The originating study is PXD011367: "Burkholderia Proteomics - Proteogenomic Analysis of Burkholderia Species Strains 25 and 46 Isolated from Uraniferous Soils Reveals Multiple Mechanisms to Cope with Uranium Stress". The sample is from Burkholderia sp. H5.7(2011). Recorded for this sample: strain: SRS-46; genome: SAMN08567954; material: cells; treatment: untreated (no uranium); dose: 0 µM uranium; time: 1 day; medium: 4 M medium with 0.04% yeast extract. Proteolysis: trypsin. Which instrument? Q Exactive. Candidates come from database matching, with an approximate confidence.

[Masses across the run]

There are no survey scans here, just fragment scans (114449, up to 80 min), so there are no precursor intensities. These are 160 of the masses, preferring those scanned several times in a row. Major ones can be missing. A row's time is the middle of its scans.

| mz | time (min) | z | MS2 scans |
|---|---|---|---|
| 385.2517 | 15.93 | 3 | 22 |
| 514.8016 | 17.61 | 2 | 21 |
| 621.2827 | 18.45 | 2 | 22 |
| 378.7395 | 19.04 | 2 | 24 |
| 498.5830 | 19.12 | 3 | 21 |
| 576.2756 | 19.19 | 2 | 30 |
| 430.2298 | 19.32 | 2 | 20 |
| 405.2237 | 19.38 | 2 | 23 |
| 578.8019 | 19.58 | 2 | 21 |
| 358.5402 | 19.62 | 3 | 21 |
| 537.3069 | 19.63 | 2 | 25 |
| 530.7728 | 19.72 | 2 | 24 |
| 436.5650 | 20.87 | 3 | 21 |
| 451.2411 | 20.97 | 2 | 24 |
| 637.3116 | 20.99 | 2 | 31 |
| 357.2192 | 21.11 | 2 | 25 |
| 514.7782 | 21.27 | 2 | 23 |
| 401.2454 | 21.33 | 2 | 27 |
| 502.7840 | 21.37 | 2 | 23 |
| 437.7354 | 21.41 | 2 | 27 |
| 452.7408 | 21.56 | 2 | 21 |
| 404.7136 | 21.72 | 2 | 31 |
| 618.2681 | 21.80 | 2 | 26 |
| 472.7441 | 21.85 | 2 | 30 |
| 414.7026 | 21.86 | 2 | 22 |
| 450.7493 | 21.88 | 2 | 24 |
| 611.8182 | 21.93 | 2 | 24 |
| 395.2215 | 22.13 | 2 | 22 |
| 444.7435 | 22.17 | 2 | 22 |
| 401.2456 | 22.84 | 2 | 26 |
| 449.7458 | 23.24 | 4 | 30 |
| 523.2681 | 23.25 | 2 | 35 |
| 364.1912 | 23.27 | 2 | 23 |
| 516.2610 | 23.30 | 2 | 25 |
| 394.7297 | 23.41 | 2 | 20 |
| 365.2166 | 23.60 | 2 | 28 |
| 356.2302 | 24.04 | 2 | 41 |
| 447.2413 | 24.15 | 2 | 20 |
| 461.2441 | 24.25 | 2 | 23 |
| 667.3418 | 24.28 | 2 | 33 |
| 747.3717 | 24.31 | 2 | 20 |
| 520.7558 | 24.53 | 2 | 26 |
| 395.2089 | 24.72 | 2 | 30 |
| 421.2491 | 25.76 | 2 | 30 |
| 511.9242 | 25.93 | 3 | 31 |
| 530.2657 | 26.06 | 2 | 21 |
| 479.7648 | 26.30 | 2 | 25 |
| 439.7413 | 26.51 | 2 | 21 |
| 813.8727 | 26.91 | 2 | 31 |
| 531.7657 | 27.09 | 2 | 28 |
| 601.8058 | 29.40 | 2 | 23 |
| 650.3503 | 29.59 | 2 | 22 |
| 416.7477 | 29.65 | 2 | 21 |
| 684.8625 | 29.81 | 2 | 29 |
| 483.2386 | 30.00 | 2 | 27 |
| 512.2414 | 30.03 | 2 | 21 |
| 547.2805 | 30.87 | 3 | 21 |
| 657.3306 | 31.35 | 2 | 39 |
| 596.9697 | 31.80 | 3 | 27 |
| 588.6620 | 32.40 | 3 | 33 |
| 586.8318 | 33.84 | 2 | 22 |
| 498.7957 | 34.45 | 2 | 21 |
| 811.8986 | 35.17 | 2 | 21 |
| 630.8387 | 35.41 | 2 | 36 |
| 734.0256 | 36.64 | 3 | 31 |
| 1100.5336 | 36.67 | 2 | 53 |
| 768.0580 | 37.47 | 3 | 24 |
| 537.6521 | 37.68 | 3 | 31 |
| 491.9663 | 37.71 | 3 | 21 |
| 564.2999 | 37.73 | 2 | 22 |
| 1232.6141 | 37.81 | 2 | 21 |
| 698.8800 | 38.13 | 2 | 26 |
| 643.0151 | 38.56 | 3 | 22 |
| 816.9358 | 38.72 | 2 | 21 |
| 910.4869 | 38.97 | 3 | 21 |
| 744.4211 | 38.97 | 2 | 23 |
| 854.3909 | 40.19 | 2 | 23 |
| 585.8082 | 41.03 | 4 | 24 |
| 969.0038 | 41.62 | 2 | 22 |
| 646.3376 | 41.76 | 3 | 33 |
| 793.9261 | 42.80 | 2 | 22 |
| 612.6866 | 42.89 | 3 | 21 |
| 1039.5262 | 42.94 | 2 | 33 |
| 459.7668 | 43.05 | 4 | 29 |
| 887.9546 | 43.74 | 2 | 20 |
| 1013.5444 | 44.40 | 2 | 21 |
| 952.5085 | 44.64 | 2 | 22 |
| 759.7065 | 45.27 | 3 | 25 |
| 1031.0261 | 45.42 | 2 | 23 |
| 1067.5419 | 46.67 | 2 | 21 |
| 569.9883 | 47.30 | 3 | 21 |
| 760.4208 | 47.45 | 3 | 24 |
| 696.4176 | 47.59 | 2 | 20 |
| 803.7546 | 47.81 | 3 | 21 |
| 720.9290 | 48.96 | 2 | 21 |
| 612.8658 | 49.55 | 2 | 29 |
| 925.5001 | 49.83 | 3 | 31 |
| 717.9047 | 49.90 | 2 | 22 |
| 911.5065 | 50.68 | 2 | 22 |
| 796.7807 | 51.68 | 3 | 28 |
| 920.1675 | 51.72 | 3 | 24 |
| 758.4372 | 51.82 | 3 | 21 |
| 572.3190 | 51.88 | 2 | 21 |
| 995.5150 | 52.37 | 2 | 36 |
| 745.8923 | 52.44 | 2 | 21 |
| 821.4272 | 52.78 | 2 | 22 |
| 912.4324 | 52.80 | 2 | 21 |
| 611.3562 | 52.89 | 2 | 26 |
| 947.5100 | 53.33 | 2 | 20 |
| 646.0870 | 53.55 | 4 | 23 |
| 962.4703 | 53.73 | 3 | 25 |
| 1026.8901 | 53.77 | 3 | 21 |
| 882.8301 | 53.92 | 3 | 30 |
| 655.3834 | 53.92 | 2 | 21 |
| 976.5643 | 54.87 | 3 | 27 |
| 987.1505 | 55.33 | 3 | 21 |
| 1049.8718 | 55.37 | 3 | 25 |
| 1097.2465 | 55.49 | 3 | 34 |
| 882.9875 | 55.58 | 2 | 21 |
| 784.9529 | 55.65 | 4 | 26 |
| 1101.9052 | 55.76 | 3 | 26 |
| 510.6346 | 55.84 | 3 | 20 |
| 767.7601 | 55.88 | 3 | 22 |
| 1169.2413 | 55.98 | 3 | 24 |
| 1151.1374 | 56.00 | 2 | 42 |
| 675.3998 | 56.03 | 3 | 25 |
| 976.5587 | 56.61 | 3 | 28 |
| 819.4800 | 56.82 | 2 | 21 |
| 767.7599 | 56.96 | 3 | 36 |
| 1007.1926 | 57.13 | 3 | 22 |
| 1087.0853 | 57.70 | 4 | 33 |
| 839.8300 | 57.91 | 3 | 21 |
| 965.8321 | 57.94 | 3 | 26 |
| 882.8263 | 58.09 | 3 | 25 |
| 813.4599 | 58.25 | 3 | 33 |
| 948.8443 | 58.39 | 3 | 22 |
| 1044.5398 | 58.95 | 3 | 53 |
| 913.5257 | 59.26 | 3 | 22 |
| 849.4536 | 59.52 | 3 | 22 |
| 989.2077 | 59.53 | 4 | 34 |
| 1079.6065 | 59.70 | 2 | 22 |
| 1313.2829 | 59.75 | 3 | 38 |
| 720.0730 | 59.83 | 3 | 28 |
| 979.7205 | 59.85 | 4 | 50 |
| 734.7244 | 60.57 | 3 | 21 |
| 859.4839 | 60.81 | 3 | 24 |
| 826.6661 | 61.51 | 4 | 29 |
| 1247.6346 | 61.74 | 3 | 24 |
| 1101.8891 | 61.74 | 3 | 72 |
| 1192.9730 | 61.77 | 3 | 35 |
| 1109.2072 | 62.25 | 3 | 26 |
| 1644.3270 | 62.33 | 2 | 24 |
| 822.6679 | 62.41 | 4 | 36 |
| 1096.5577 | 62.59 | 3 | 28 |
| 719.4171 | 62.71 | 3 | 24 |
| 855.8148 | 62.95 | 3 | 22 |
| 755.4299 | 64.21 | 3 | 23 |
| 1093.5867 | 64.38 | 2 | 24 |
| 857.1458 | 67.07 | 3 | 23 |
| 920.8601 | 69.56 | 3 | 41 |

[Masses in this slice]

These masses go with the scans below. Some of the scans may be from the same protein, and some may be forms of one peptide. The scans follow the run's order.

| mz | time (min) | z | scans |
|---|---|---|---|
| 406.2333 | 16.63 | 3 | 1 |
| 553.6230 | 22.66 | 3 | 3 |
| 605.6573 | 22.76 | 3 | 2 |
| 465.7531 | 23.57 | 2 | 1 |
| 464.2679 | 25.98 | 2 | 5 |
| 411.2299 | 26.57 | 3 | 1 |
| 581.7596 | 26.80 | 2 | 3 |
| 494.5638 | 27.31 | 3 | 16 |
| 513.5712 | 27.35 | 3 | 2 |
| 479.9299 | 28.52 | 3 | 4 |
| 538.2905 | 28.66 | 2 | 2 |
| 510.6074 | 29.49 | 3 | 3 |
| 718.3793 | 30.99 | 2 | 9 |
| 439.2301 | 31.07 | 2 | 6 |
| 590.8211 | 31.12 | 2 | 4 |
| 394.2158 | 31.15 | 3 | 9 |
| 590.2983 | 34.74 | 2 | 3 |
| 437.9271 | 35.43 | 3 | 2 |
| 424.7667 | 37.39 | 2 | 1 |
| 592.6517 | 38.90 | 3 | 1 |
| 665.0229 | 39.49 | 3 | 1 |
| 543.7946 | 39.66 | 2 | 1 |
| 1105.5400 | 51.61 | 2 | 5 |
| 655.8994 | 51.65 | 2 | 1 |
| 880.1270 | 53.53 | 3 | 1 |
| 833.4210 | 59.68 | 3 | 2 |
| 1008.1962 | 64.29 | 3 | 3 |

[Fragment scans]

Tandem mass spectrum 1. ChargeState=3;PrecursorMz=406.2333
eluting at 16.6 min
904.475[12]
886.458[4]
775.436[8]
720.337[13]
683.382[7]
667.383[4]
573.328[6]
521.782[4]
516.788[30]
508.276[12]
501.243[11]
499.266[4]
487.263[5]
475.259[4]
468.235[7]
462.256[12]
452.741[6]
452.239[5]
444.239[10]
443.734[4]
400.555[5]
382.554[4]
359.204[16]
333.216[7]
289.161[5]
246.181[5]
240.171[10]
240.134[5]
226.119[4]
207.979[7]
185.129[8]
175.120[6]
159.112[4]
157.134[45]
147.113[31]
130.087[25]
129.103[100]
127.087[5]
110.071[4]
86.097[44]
Fragment matches: 147.113: y1, 246.181: y2, 333.216: y3, 462.256: y4, 775.436: y7, 904.475: y8, 452.741: y8^2+, 516.788: y9^2+, 573.328: y10^2+, 382.554: y10^3+, 185.129: b2, 129.103: y1-H2O, 130.087: y1-NH3, 886.458: y8-H2O, 443.734: y8-H2O^2+, 508.276: y9-NH3^2+, 157.134: a2, 86.097: Imm-L/I
First choice: ALKEANKESVK [almost certain, 99%]

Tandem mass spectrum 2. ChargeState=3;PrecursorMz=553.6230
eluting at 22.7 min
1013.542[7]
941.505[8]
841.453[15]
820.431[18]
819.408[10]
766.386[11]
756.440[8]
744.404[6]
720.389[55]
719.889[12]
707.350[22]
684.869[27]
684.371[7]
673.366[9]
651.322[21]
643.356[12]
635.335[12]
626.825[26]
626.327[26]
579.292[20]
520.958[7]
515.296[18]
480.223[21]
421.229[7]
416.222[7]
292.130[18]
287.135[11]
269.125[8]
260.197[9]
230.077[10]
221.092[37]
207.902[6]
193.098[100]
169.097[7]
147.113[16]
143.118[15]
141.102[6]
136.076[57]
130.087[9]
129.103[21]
Fragment matches: 147.113: y1, 260.197: y2, 941.505: y8, 684.371: y12^2+, 719.889: y13^2+, 221.092: b2, 292.130: b3, 129.103: y1-H2O, 130.087: y1-NH3, 626.327: y11-NH3^2+, 193.098: a2, 136.076: Imm-Y, 626.825: y11-NH3^2+ isotope
First choice: GYAVQQAHDKETALK [highly likely, 90%]

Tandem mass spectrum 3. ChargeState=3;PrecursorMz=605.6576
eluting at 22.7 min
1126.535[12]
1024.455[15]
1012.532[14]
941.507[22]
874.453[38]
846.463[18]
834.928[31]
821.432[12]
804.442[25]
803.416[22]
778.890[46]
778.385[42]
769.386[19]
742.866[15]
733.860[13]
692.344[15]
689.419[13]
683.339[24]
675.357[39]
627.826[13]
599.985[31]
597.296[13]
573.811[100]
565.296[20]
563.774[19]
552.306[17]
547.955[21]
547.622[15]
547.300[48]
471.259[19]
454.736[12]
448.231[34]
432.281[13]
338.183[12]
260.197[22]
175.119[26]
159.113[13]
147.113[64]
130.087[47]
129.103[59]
Against scan 2, the neutral mass is about 156.10 Da heavier. The peaks in common include that scan's y1, y2 and y8. Moved by the same mass: scan 2's b3 to 448.231 (b4 here).
Fragment matches: 147.113: y1, 260.197: y2, 432.281: y4, 689.419: y6, 804.442: y7, 941.507: y8, 471.259: y8^2+, 448.231: b4, 547.300: b5, 675.357: b6, 338.183: b6^2+, 803.416: b7, 874.453: b8, 1126.535: b10, 563.774: b10^2+, 627.826: b11^2+, 692.344: b12^2+, 742.866: b13^2+, 778.385: b14^2+, 834.928: b15^2+, 129.103: y1-H2O, 130.087: y1-NH3, 683.339: b12-H2O^2+, 733.860: b13-H2O^2+, 769.386: b14-H2O^2+, 846.463: a8, 599.985: precursor-NH3^3+, 778.890: b14^2+ isotope
First choice: RGYAVQQAHDKETALK [almost certain, 99%]

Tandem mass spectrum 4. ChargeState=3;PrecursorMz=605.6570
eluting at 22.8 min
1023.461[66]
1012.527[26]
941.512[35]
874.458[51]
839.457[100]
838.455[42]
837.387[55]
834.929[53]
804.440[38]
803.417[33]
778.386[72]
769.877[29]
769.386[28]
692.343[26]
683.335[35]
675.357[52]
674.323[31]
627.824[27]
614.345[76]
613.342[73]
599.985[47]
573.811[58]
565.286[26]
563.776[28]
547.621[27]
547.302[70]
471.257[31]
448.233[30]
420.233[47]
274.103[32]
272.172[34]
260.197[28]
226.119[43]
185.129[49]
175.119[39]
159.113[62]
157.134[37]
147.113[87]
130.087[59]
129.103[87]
The same precursor as scan 3 and at about the same time. The peaks in common include that scan's b12^2+, b14^2+, b15^2+, y1, y2, y7, y8 and y8^2+.
Fragment matches: 147.113: y1, 260.197: y2, 804.440: y7, 941.512: y8, 471.257: y8^2+, 448.233: b4, 547.302: b5, 675.357: b6, 803.417: b7, 874.458: b8, 563.776: b10^2+, 627.824: b11^2+, 692.343: b12^2+, 778.386: b14^2+, 834.929: b15^2+, 129.103: y1-H2O, 130.087: y1-NH3, 683.335: b12-H2O^2+, 769.386: b14-H2O^2+, 769.877: b14-NH3^2+, 599.985: precursor-NH3^3+, 157.134: internal AL-CO, 185.129: internal AL
First choice: RGYAVQQAHDKETALK [almost certain, 99%]

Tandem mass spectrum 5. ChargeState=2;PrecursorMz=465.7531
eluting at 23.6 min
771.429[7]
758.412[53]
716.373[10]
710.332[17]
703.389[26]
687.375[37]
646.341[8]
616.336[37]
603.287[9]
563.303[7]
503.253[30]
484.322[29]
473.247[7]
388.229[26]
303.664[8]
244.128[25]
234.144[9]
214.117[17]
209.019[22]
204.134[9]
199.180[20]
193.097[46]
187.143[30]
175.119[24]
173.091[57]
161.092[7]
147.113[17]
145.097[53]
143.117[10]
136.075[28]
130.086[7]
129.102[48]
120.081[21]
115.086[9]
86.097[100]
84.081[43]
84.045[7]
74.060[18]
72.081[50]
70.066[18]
Fragment matches: 175.119: y1, 388.229: y4, 503.253: y5, 616.336: y6, 687.375: y7, 758.412: y8, 173.091: b2, 244.128: b3, 74.060: a1, 145.097: a2, 214.117: internal AAA, 86.097: Imm-L/I
First choice: TAAALDAAAR [almost certain, 99%]

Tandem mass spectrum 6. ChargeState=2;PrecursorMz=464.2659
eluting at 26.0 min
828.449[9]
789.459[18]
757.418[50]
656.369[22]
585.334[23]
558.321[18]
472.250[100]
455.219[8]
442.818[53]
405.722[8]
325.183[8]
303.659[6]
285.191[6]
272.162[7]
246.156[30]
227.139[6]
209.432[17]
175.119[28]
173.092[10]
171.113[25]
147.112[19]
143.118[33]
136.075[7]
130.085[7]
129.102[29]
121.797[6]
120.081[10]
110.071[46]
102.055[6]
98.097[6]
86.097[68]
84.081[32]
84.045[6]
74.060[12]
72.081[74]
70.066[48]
Fragment matches: 175.119: y1, 246.156: y2, 472.250: y4, 585.334: y5, 656.369: y6, 757.418: y7, 828.449: y8, 171.113: b2, 272.162: b3, 455.219: y4-NH3, 405.722: y8-H2O^2+, 325.183: b4-H2O, 143.118: a2, 173.092: internal AT, 70.066: Imm-P, 72.081: Imm-V, 74.060: Imm-T, 84.045: Imm-E-H2O, 86.097: Imm-L/I, 102.055: Imm-E
First choice: VATALPEAR [almost certain, 99%]

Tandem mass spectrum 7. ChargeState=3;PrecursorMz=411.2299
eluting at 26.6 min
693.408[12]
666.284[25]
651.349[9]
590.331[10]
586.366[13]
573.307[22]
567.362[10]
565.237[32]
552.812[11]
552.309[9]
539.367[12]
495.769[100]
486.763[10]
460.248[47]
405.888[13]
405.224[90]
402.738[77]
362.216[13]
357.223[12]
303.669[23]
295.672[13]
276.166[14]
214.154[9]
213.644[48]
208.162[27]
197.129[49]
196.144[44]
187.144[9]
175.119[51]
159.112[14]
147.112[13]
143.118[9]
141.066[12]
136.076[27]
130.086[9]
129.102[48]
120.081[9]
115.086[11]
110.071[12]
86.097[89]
Fragment matches: 175.119: y1, 590.331: y5, 295.672: y5^2+, 402.738: y7^2+, 460.248: y8^2+, 495.769: y9^2+, 552.309: y10^2+, 573.307: y5-NH3, 486.763: y9-H2O^2+, 214.154: a2, 405.224: precursor-H2O^3+, 86.097: Imm-L/I, 552.812: y10^2+ isotope
First choice: QLADTIASTRR [almost certain, 99%]

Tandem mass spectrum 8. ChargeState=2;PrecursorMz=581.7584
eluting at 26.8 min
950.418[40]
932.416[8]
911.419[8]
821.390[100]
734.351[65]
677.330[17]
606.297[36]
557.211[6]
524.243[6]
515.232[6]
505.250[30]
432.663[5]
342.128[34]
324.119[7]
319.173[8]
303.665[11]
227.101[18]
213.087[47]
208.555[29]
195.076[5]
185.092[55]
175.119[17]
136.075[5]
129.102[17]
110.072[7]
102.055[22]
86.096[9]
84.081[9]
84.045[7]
Fragment matches: 175.119: y1, 319.173: y3, 505.250: y4, 606.297: y5, 677.330: y6, 734.351: y7, 821.390: y8, 950.418: y9, 524.243: y10^2+, 213.087: b2, 342.128: b3, 557.211: b6, 932.416: y9-H2O, 515.232: y10-H2O^2+, 195.076: b2-H2O, 324.119: b3-H2O, 185.092: a2, 227.101: internal PE, 84.045: Imm-E-H2O, 102.055: Imm-E
First choice: DPESGATWSGR [almost certain, 99%]

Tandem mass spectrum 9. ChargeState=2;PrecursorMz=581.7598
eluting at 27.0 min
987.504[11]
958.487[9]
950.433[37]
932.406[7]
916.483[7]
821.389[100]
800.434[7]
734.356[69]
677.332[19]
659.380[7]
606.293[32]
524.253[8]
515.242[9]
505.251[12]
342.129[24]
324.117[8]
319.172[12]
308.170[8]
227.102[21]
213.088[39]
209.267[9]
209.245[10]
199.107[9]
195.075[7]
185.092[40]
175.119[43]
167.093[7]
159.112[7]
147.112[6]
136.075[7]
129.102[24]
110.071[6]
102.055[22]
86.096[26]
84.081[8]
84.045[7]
Same precursor as scan 8 and at about the same time. Shared peaks include scan 8's y1, y3, y4, y5, y6, y7, y8 and y9.
Fragment matches: 175.119: y1, 319.172: y3, 505.251: y4, 606.293: y5, 677.332: y6, 734.356: y7, 821.389: y8, 950.433: y9, 213.088: b2, 342.129: b3, 515.242: y10-H2O^2+, 195.075: b2-H2O, 324.117: b3-H2O, 185.092: a2, 199.107: internal PE-CO, 227.102: internal PE, 84.045: Imm-E-H2O, 102.055: Imm-E
First choice: DPESGATWSGR [almost certain, 99%]

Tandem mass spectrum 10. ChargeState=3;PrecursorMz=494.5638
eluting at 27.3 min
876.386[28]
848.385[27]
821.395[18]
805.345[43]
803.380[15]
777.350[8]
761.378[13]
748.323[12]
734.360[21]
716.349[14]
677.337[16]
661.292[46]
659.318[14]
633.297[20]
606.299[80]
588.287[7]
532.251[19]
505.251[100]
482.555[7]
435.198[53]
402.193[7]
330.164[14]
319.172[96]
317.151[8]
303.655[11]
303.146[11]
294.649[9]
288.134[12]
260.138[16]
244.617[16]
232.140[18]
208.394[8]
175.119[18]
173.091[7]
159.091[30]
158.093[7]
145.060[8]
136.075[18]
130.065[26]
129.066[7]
Compared with scan 9, this peptide measures about 319.16 Da heavier. Recurring here: scan 9's y1, y3, y4, y5, y6, y7 and y8. Shifted by that mass: that scan's b2 to 532.251 (b4 here), b3 to 661.292 (b5 here).
Fragment matches: 175.119: y1, 232.140: y2, 319.172: y3, 505.251: y4, 606.299: y5, 303.655: y5^2+, 677.337: y6, 734.360: y7, 821.395: y8, 435.198: b3, 532.251: b4, 661.292: b5, 748.323: b6, 805.345: b7, 876.386: b8, 158.093: y1-NH3, 244.617: y4-NH3^2+, 588.287: y5-H2O, 294.649: y5-H2O^2+, 659.318: y6-H2O, 330.164: y6-H2O^2+, 716.349: y7-H2O, 803.380: y8-H2O, 402.193: y8-H2O^2+, 303.146: b2-NH3, 633.297: a5, 777.350: a7, 848.385: a8, 129.066: internal GA, 145.060: internal SG, 173.091: internal AT, 260.138: internal TW-CO, 288.134: internal TW, 136.075: Imm-Y, 159.091: Imm-W
First choice: YRDPESGATWSGR [almost certain, 99%]

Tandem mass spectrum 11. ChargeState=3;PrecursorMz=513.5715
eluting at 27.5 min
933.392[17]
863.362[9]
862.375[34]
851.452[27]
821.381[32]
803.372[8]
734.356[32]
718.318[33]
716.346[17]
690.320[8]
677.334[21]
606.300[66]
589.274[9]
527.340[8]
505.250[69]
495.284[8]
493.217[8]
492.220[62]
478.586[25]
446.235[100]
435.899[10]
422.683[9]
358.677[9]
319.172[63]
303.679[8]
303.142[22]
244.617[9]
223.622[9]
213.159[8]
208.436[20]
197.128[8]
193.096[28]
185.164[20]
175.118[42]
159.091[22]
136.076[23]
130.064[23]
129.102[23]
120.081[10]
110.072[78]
Fragment matches: 175.118: y1, 319.172: y3, 505.250: y4, 606.300: y5, 677.334: y6, 734.356: y7, 821.381: y8, 492.220: b3, 589.274: b4, 718.318: b5, 862.375: b7, 933.392: b8, 244.617: y4-NH3^2+, 716.346: y7-H2O, 358.677: y7-H2O^2+, 803.372: y8-H2O, 422.683: b7-H2O^2+, 193.096: a1, 690.320: a5, 136.076: Imm-Y, 159.091: Imm-W
First choice: (cam)-YRDPESGATWSGR [about even, 40%]; YRD(cam)PESGATWSGR [less likely, 30%]

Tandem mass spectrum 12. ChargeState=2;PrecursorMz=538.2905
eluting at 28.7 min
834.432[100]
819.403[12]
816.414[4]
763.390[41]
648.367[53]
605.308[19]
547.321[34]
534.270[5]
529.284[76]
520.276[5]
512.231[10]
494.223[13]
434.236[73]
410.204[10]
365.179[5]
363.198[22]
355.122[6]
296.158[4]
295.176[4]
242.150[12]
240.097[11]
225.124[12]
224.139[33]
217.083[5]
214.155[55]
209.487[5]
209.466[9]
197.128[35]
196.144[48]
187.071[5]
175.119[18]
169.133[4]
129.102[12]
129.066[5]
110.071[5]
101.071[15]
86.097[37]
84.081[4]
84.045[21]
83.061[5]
Fragment matches: 175.119: y1, 363.198: y3, 434.236: y4, 547.321: y5, 648.367: y6, 763.390: y7, 834.432: y8, 242.150: b2, 816.414: y8-H2O, 224.139: b2-H2O, 225.124: b2-NH3, 295.176: b3-H2O, 296.158: b3-NH3, 410.204: b4-H2O, 512.231: b5-NH3, 101.071: a1, 214.155: a2, 529.284: precursor-H2O^2+, 187.071: internal AD, 217.083: internal DT, 84.045: Imm-Q-NH3, 86.097: Imm-L/I
First choice: QLADTIASTR [almost certain, 99%]

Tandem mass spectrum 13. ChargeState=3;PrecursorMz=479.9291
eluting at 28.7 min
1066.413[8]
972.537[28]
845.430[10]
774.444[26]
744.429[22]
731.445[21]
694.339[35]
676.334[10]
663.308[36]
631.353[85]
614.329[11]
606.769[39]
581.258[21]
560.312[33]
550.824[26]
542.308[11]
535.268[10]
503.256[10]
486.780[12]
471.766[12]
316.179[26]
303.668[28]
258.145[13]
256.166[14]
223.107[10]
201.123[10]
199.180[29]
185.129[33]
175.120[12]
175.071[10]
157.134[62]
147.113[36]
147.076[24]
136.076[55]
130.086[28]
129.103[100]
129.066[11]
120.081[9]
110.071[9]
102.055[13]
Fragment matches: 147.113: y1, 560.312: y4, 631.353: y5, 316.179: y5^2+, 744.429: y6, 972.537: y8, 486.780: y8^2+, 550.824: y9^2+, 175.071: b2, 581.258: b5, 694.339: b6, 129.103: y1-H2O, 130.086: y1-NH3, 258.145: y2-H2O, 542.308: y4-H2O, 614.329: y5-NH3, 676.334: b6-H2O, 147.076: a2, 157.134: internal LA-CO, 185.129: internal LA, 102.055: Imm-E, 136.076: Imm-Y
First choice: SSYKDLLAQREK [almost certain, 99%]

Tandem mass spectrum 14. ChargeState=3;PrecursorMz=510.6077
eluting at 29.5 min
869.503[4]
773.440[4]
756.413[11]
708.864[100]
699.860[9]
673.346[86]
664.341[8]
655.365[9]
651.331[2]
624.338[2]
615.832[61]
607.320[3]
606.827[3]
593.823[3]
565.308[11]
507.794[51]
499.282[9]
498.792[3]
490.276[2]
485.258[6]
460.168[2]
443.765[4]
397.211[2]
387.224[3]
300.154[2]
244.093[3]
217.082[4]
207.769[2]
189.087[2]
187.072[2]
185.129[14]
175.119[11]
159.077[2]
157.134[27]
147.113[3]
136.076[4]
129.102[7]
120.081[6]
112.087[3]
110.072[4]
Fragment matches: -
First choice: no confident match

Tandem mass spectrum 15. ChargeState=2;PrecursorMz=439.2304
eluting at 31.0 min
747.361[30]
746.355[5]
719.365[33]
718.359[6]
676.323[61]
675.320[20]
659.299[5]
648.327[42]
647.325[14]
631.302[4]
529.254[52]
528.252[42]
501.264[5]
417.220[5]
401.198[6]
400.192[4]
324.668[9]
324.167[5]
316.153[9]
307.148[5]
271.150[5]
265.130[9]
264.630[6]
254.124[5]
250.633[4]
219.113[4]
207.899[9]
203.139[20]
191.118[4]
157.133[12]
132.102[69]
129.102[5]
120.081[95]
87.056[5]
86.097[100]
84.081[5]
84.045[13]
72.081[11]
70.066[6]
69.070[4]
Fragment matches: 132.102: y1, 203.139: y2, 271.150: b2, 400.192: b3, 528.252: b4, 264.630: b4^2+, 675.320: b5, 746.355: b6, 254.124: b2-NH3, 87.056: a1, 647.325: a5, 718.359: a6, 191.118: internal FA-CO, 219.113: internal FA, 84.045: Imm-E-H2O, 86.097: Imm-L/I, 120.081: Imm-F
First choice: NREQFAI [almost certain, 98%]

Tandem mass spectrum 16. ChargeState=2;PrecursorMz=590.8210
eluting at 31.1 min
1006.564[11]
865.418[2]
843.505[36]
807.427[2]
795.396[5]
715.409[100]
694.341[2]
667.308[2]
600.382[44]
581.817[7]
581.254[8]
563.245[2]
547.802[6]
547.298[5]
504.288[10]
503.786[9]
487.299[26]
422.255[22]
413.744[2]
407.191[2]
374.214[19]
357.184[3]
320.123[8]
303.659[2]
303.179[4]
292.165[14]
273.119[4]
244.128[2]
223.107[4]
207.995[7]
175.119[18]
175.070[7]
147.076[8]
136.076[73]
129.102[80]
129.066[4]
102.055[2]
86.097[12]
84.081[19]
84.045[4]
Relative to scan 13, the neutral mass is about 257.14 Da lighter. Recurring here: that scan's b2, b5 and b6. Moved by the same mass, divided by the ion's charge: that scan's y4 to 303.179 (y2 here), y5 to 374.214 (y3 here), y6 to 487.299 (y4 here), y8 to 715.409 (y6 here), y9^2+ to 422.255 (y7^2+ here).
Fragment matches: 175.119: y1, 303.179: y2, 374.214: y3, 487.299: y4, 600.382: y5, 715.409: y6, 843.505: y7, 422.255: y7^2+, 1006.564: y8, 503.786: y8^2+, 547.298: y9^2+, 175.070: b2, 581.254: b5, 694.341: b6, 807.427: b7, 357.184: y3-NH3, 413.744: y7-NH3^2+, 320.123: b3-H2O, 563.245: b5-H2O, 147.076: a2, 581.817: precursor-H2O^2+, 244.128: internal KD, 292.165: internal YK, 407.191: internal YKD, 84.045: Imm-Q-NH3, 84.081: Imm-K-NH3, 86.097: Imm-L/I, 136.076: Imm-Y, 504.288: y8^2+ isotope, 547.802: y9^2+ isotope
First choice: SSYKDLLAQR [almost certain, 99%]

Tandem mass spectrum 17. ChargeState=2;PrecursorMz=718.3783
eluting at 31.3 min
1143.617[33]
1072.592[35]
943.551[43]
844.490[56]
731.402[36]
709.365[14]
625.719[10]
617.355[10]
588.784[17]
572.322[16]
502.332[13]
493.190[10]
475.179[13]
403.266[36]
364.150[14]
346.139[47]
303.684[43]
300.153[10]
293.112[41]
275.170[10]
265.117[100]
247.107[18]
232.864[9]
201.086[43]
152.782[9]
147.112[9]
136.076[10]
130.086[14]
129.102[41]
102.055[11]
Fragment matches: 147.112: y1, 275.170: y2, 403.266: y3, 502.332: y4, 617.355: y5, 731.402: y6, 844.490: y7, 943.551: y8, 1072.592: y9, 1143.617: y10, 572.322: y10^2+, 293.112: b2, 364.150: b3, 493.190: b4, 129.102: y1-H2O, 130.086: y1-NH3, 346.139: b3-H2O, 475.179: b4-H2O, 102.055: a1, 265.117: a2, 709.365: precursor-H2O^2+, 201.086: internal AE, 300.153: internal AEV, 136.076: Imm-Y
First choice: EYAEVLNDVKQK [almost certain, 99%]

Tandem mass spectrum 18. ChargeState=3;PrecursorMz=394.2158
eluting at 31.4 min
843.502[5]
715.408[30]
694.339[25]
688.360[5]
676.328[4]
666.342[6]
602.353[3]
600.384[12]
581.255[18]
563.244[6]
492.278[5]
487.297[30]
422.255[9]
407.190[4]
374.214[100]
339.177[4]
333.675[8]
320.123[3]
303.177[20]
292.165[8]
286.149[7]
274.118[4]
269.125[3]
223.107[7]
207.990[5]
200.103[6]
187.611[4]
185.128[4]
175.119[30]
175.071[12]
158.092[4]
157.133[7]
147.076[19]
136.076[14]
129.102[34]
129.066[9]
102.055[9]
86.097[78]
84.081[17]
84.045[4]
Same neutral mass as scan 16, at another charge and at about the same time. Recurring here: scan 16's y1, y2, y3, y4, y5, y6, y7 and y7^2+.
Fragment matches: 175.119: y1, 303.177: y2, 374.214: y3, 187.611: y3^2+, 487.297: y4, 600.384: y5, 715.408: y6, 843.502: y7, 422.255: y7^2+, 175.071: b2, 581.255: b5, 694.339: b6, 158.092: y1-NH3, 286.149: y2-NH3, 320.123: b3-H2O, 563.244: b5-H2O, 676.328: b6-H2O, 147.076: a2, 666.342: a6, 157.133: internal LA-CO, 185.128: internal LA, 200.103: internal AQ, 292.165: internal YK, 407.190: internal YKD, 84.045: Imm-Q-NH3, 84.081: Imm-K-NH3, 86.097: Imm-L/I, 136.076: Imm-Y
First choice: SSYKDLLAQR [almost certain, 99%]

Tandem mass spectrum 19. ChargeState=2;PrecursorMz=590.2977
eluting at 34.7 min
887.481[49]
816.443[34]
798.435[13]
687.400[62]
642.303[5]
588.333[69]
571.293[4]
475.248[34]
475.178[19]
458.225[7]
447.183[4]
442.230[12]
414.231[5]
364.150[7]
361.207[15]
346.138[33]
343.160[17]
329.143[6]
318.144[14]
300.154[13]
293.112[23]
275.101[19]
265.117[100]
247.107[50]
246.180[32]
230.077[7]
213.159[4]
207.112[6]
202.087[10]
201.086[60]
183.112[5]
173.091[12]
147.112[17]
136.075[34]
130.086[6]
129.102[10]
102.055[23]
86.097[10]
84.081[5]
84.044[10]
Compared with scan 17, this peptide measures about 256.16 Da lighter. The peaks in common include that scan's b2, b3 and y1. Shifted by that mass: that scan's y6 to 475.248 (y4 here), y7 to 588.333 (y5 here), y8 to 687.400 (y6 here), y9 to 816.443 (y7 here).
Fragment matches: 147.112: y1, 246.180: y2, 361.207: y3, 475.248: y4, 588.333: y5, 687.400: y6, 816.443: y7, 887.481: y8, 293.112: b2, 364.150: b3, 129.102: y1-H2O, 130.086: y1-NH3, 458.225: y4-NH3, 798.435: y7-H2O, 275.101: b2-H2O, 346.138: b3-H2O, 475.178: b4-H2O, 102.055: a1, 265.117: a2, 173.091: internal AE-CO, 201.086: internal AE, 213.159: internal VL, 230.077: internal ND, 300.154: internal AEV, 329.143: internal NDV, 343.160: internal LND, 442.230: internal VLND, 84.044: Imm-E-H2O, 84.081: Imm-K-NH3, 86.097: Imm-L/I, 136.075: Imm-Y
First choice: EYAEVLNDVK [almost certain, 99%]

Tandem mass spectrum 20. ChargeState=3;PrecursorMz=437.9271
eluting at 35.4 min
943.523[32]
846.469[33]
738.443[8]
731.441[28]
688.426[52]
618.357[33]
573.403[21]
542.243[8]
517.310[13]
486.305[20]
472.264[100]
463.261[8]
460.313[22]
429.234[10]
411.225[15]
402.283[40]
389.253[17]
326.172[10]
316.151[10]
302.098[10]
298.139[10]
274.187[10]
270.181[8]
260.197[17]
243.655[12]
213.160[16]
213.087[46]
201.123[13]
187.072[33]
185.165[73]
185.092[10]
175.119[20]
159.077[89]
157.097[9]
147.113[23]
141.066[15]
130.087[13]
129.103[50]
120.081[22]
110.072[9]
Fragment matches: 147.113: y1, 402.283: y3, 517.310: y4, 618.357: y5, 731.441: y6, 846.469: y7, 943.523: y8, 472.264: y8^2+, 213.160: b2, 270.181: b3, 129.103: y1-H2O, 130.087: y1-NH3, 463.261: y8-H2O^2+, 185.165: a2, 157.097: internal VG, 185.092: internal PD-CO, 213.087: internal PD, 298.139: internal TDV-H2O, 316.151: internal TDV, 326.172: internal PDI, 429.234: internal ITDV, 542.243: internal PDITD
First choice: LVGVPDITDVRK [almost certain, 99%]

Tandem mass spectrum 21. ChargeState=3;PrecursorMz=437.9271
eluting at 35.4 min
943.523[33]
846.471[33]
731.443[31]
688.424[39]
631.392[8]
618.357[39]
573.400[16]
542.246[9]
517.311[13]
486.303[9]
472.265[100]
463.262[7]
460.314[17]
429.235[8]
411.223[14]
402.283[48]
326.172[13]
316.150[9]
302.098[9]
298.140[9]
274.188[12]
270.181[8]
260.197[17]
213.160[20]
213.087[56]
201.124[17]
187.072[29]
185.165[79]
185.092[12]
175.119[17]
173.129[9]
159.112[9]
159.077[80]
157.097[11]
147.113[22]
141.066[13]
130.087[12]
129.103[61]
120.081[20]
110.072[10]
Same precursor as scan 20 and at about the same time. Recurring here: that scan's y1, y3, y4, y5, y6, y7, y8 and y8^2+.
Fragment matches: 147.113: y1, 402.283: y3, 517.311: y4, 618.357: y5, 731.443: y6, 846.471: y7, 943.523: y8, 472.265: y8^2+, 213.160: b2, 270.181: b3, 129.103: y1-H2O, 130.087: y1-NH3, 463.262: y8-H2O^2+, 185.165: a2, 157.097: internal VG, 185.092: internal PD-CO, 213.087: internal PD, 298.140: internal TDV-H2O, 316.150: internal TDV, 326.172: internal PDI, 429.235: internal ITDV, 542.246: internal PDITD
First choice: LVGVPDITDVRK [almost certain, 99%]

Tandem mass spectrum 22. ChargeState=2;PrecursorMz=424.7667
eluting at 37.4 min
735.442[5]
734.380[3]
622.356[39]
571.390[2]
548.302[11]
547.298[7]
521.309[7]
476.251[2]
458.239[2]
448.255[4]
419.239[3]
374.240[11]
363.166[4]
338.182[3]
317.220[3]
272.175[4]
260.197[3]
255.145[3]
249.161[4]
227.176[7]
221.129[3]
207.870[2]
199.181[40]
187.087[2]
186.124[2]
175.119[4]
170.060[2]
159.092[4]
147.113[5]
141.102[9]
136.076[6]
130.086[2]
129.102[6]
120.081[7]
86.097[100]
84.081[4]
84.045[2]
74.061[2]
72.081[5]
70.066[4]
Fragment matches: 147.113: y1, 260.197: y2, 317.220: y3, 374.240: y4, 521.309: y5, 622.356: y6, 735.442: y7, 227.176: b2, 129.102: y1-H2O, 130.086: y1-NH3, 199.181: a2, 363.166: internal TFGG, 74.061: Imm-T, 84.081: Imm-K-NH3, 86.097: Imm-L/I, 120.081: Imm-F
First choice: LITFGGLK [almost certain, 99%]

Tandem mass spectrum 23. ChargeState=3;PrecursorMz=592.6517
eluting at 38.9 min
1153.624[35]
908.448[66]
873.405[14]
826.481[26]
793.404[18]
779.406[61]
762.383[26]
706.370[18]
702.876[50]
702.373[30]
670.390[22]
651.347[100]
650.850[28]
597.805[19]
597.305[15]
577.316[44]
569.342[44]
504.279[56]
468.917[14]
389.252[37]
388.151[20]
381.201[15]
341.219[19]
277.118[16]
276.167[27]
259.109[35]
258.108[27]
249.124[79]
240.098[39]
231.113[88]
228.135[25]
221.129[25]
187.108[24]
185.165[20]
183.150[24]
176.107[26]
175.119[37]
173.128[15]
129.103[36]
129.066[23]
Fragment matches: 175.119: y1, 569.342: y5, 670.390: y6, 1153.624: y10, 577.316: y10^2+, 650.850: y11^2+, 249.124: b2, 228.135: y4-NH3^2+, 276.167: y5-H2O^2+, 706.370: y12-NH3^2+, 231.113: b2-H2O, 221.129: a2
First choice: FTVQFPEEKTPISPR [highly likely, 90%]

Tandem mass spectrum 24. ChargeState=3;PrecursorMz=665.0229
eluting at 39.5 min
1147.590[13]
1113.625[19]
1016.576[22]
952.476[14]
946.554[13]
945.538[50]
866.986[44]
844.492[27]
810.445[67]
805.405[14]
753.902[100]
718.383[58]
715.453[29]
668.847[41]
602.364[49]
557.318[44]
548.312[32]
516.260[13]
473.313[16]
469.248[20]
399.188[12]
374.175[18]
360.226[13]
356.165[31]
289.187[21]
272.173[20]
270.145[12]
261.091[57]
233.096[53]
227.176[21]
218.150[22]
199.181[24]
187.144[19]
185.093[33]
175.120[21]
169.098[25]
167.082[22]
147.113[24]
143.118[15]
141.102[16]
Fragment matches: 147.113: y1, 218.150: y2, 289.187: y3, 360.226: y4, 473.313: y5, 668.847: y12^2+, 718.383: y13^2+, 753.902: y14^2+, 810.445: y15^2+, 866.986: y16^2+, 261.091: b2, 374.175: b3, 356.165: b3-H2O, 469.248: b4-H2O, 233.096: a2, 199.181: internal LL-CO, 227.176: internal LL
First choice: EMLLAVGDRYEKDIAAAK [almost certain, 99%]

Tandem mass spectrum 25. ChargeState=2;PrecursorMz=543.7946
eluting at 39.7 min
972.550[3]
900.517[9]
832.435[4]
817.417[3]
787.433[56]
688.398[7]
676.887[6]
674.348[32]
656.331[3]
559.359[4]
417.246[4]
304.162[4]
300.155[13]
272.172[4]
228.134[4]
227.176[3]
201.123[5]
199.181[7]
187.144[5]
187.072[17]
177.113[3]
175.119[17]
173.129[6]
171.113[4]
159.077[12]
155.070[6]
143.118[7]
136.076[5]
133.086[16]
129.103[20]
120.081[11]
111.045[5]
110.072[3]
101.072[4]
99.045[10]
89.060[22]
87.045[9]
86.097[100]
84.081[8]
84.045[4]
Fragment matches: 175.119: y1, 304.162: y2, 417.246: y3, 674.348: y5, 787.433: y6, 900.517: y7, 187.072: b2, 300.155: b3, 656.331: y5-H2O, 159.077: a2, 199.181: internal IL-CO, 227.176: internal IL, 84.045: Imm-E-H2O, 86.097: Imm-L/I, 101.072: Imm-Q
First choice: DAILEQLER [highly likely, 90%]
Probable co-eluting peptide: LGGAVEGILTR, 2+, precursor 543.32. Ions: 171.113: b2, 228.134: b3, 559.359: y5, 688.398: y6, 972.550: y10

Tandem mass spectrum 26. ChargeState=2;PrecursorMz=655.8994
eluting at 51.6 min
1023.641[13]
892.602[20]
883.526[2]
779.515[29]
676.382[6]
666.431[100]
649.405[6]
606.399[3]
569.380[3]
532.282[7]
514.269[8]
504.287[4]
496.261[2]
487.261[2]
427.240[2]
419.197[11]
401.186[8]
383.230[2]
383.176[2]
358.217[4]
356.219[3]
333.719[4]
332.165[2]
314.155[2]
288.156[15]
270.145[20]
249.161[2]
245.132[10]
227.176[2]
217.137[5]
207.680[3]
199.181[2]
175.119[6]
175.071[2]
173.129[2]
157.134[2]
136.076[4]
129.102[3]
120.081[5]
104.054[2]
Fragment matches: 175.119: y1, 569.380: y5, 666.431: y6, 333.719: y6^2+, 779.515: y7, 892.602: y8, 1023.641: y9, 175.071: b2, 288.156: b3, 419.197: b4, 532.282: b5, 649.405: y6-NH3, 270.145: b3-H2O, 401.186: b4-H2O, 514.269: b5-H2O, 504.287: a5, 199.181: internal LI-CO, 217.137: internal IM-CO, 227.176: internal LI, 245.132: internal IM, 314.155: internal SIM-H2O, 332.165: internal SIM, 358.217: internal IML, 104.054: Imm-M
First choice: SSIMLIPPLLAR [almost certain, 99%]

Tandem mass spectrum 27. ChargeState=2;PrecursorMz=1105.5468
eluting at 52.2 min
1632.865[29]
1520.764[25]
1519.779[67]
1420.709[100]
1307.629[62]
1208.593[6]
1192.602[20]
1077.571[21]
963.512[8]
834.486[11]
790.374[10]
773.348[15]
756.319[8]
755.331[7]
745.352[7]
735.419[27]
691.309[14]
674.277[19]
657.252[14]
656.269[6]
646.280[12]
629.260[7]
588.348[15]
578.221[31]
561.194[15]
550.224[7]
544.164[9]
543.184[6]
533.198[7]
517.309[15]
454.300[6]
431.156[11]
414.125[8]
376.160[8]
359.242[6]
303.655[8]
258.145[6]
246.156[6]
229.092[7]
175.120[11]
Fragment matches: 175.120: y1, 246.156: y2, 359.242: y3, 517.309: y5, 588.348: y6, 735.419: y7, 834.486: y8, 1077.571: y10, 1192.602: y11, 1307.629: y12, 1420.709: y13, 1519.779: y14, 1632.865: y15, 431.156: b4, 578.221: b5, 691.309: b6, 790.374: b7, 414.125: b4-NH3, 561.194: b5-NH3, 674.277: b6-NH3, 773.348: b7-NH3, 550.224: a5, 229.092: internal NN, 376.160: internal NNF
First choice: SDNNFLVIDDNEVFAGTLAR [almost certain, 99%]

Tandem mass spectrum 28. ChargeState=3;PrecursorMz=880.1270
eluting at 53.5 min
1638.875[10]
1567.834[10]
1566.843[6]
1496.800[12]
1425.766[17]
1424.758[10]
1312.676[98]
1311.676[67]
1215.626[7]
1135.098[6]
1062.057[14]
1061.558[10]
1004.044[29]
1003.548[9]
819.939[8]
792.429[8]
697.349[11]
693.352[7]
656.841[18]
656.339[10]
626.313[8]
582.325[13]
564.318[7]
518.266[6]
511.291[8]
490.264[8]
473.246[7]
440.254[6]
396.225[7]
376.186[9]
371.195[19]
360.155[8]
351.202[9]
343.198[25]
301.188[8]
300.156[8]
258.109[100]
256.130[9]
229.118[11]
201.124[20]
Fragment matches: -
First choice: unassigned

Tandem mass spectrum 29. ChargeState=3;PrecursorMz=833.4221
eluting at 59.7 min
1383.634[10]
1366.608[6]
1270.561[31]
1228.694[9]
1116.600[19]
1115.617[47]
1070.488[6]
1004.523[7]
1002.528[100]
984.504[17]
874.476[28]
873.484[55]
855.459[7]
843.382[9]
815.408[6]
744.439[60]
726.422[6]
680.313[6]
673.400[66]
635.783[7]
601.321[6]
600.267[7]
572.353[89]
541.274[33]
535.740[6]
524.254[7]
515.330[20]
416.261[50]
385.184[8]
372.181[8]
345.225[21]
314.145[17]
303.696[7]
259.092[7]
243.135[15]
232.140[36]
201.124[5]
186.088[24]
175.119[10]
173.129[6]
Fragment matches: 175.119: y1, 232.140: y2, 345.225: y3, 416.261: y4, 515.330: y5, 572.353: y6, 673.400: y7, 744.439: y8, 873.484: y9, 1002.528: y10, 1115.617: y11, 1228.694: y12, 726.422: y8-H2O, 855.459: y9-H2O, 984.504: y10-H2O, 243.135: internal IE, 259.092: internal EE
First choice: GKQAGVGEDEVEALIEEATGVALGR [highly likely, 90%]

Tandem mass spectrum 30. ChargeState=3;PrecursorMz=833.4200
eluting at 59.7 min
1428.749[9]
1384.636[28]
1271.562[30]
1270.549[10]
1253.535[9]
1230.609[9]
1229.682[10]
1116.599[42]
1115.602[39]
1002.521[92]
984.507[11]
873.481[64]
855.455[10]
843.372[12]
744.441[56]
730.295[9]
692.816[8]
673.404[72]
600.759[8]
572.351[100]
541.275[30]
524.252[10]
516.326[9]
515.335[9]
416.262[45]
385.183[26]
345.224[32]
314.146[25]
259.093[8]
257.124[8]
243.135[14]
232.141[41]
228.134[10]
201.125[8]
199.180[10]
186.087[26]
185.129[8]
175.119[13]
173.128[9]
The same precursor as scan 29 and at about the same time. Recurring here: scan 29's y4, y5, y6, y7, y8, y9, y10 and y11.
Fragment matches: 175.119: y1, 232.141: y2, 345.224: y3, 416.262: y4, 515.335: y5, 572.351: y6, 673.404: y7, 744.441: y8, 873.481: y9, 1002.521: y10, 1115.602: y11, 984.507: y10-H2O, 185.129: internal AL, 228.134: internal AGV, 243.135: internal IE, 257.124: internal QAG, 259.093: internal EE, 1116.599: y11 isotope
First choice: GKQAGVGEDEVEALIEEATGVALGR [highly likely, 90%]

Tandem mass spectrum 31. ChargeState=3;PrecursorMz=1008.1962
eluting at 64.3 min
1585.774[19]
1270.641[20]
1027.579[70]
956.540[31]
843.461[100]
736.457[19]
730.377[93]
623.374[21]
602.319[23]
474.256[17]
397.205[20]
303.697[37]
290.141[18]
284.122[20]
Fragment matches: 290.141: y2, 474.256: y4, 602.319: y5, 730.377: y6, 843.461: y7, 956.540: y8, 1027.579: y9, 1585.774: y14, 284.122: b3, 397.205: b4, 623.374: b6, 736.457: b7
First choice: DAPILLLDEALSSVDAENEALIQQALDR [highly likely, 90%]

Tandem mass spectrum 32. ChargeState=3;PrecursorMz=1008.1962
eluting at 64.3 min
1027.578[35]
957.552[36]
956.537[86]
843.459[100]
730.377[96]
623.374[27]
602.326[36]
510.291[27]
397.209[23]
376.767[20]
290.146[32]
Same precursor as scan 31 and at about the same time. Shared peaks include scan 31's b4, b6, y2, y5, y6, y7, y8 and y9.
Fragment matches: 290.146: y2, 602.326: y5, 730.377: y6, 843.459: y7, 956.537: y8, 1027.578: y9, 397.209: b4, 510.291: b5, 623.374: b6
First choice: DAPILLLDEALSSVDAENEALIQQALDR [highly likely, 90%]

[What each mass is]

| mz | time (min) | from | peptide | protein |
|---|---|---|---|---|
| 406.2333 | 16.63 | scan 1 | ALKEANKESVK | ParB/RepB/Spo0J family partition domain protein (A0AA88Z207) |
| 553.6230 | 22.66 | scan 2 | GYAVQQAHDKETALK | Two-component system response regulator (A0A125G1I0) |
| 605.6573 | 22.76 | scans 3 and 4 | RGYAVQQAHDKETALK | Two-component system response regulator (A0A125G1I0) |
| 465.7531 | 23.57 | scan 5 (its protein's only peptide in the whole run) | TAAALDAAAR | dnaX (rests on one peptide) |
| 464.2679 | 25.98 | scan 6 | VATALPEAR | Peptidase M61 (A0A1R1JAY9) |
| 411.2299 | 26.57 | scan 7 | QLADTIASTRR | ABC transporter (A0AAQ0FAZ7) |
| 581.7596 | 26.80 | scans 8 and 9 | DPESGATWSGR | H-NS histone (A0A125CHT7) |
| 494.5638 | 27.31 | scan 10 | YRDPESGATWSGR | H-NS histone (A0A125CHT7) |
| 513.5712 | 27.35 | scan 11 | (cam)-YRDPESGATWSGR (only a guess) | H-NS histone (A0A125CHT7), if the peptide is right |
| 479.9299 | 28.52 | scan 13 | SSYKDLLAQREK | H-NS histone (A0A125CHT7) |
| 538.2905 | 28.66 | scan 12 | QLADTIASTR | ABC transporter (A0AAQ0FAZ7) |
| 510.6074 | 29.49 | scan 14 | unknown | - |
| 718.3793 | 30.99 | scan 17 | EYAEVLNDVKQK | H-NS histone (A0A125CHT7) |
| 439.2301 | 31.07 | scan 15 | NREQFAI | H-NS histone (A0A125CHT7) |
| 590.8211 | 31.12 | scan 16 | SSYKDLLAQR | H-NS histone (A0A125CHT7) |
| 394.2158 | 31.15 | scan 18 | SSYKDLLAQR | H-NS histone (A0A125CHT7) |
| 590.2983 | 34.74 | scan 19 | EYAEVLNDVK | H-NS histone (A0A125CHT7) |
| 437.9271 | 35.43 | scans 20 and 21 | LVGVPDITDVRK | UDP-N-acetylglucosamine 1-carboxyvinyltransferase (A0A117YUA1) |
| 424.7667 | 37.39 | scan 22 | LITFGGLK | UDP-N-acetylglucosamine 1-carboxyvinyltransferase (A0A117YUA1) |
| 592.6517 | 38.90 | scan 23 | FTVQFPEEKTPISPR | nuoI |
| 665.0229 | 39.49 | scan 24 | EMLLAVGDRYEKDIAAAK | nuoI |
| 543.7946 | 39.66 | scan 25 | DAILEQLER | ParB/RepB/Spo0J family partition domain protein (A0AA88Z207) |
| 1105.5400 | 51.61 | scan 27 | SDNNFLVIDDNEVFAGTLAR | Two-component system response regulator (A0A125G1I0) |
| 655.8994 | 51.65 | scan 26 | SSIMLIPPLLAR | UDP-N-acetylglucosamine 1-carboxyvinyltransferase (A0A117YUA1) |
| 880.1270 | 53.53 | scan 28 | unknown | - |
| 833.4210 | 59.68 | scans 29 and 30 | GKQAGVGEDEVEALIEEATGVALGR | Peptidase M61 (A0A1R1JAY9) |
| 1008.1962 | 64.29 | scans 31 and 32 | DAPILLLDEALSSVDAENEALIQQALDR | ABC transporter (A0AAQ0FAZ7) |

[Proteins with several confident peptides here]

- Scans 1 and 25: 2 peptides of ParB/RepB/Spo0J family partition domain protein (DM43_2028, A0AA88Z207, Burkholderia cepacia). These scans cover residues 149-159 and 340-348 of its 353 residues.
- Scans 2, 3, 4 and 27: 3 peptides of Two-component system response regulator (BGV66_10865, A0A125G1I0, Burkholderia ubonensis). These scans cover residues 2-21 and 26-41 of its 180 residues.
- Scans 6, 29 and 30: 2 peptides of Peptidase M61 (BW685_16835, A0A1R1JAY9, Burkholderia ubonensis). These scans cover residues 145-153 and 432-456 of its 601 residues.
- Scans 7, 12, 31 and 32: 3 peptides of ABC transporter (DPR02_28385, A0AAQ0FAZ7, Burkholderia cepacia). These scans cover residues 489-516 and 903-913 of its 1179 residues.
- Scans 8, 9, 10, 13, 15, 16, 17, 18 and 19: 7 peptides of H-NS histone (BGV66_20165, A0A125CHT7, Burkholderia ubonensis). These scans cover residues 2-13, 25-36, 68-80 and 91-97 of its 97 residues. Scan 11 may belong here too.
- Scans 20, 21, 22 and 26: 3 peptides of UDP-N-acetylglucosamine 1-carboxyvinyltransferase (WI38_32270, A0A117YUA1, Burkholderia ubonensis). These scans cover residues 41-52, 95-106 and 365-372 of its 433 residues.
- Scans 23 and 24: 2 peptides of NADH-quinone oxidoreductase subunit I (nuoI, A0A104K4R4, Burkholderia ubonensis). These scans cover residues 32-46 and 138-155 of its 162 residues.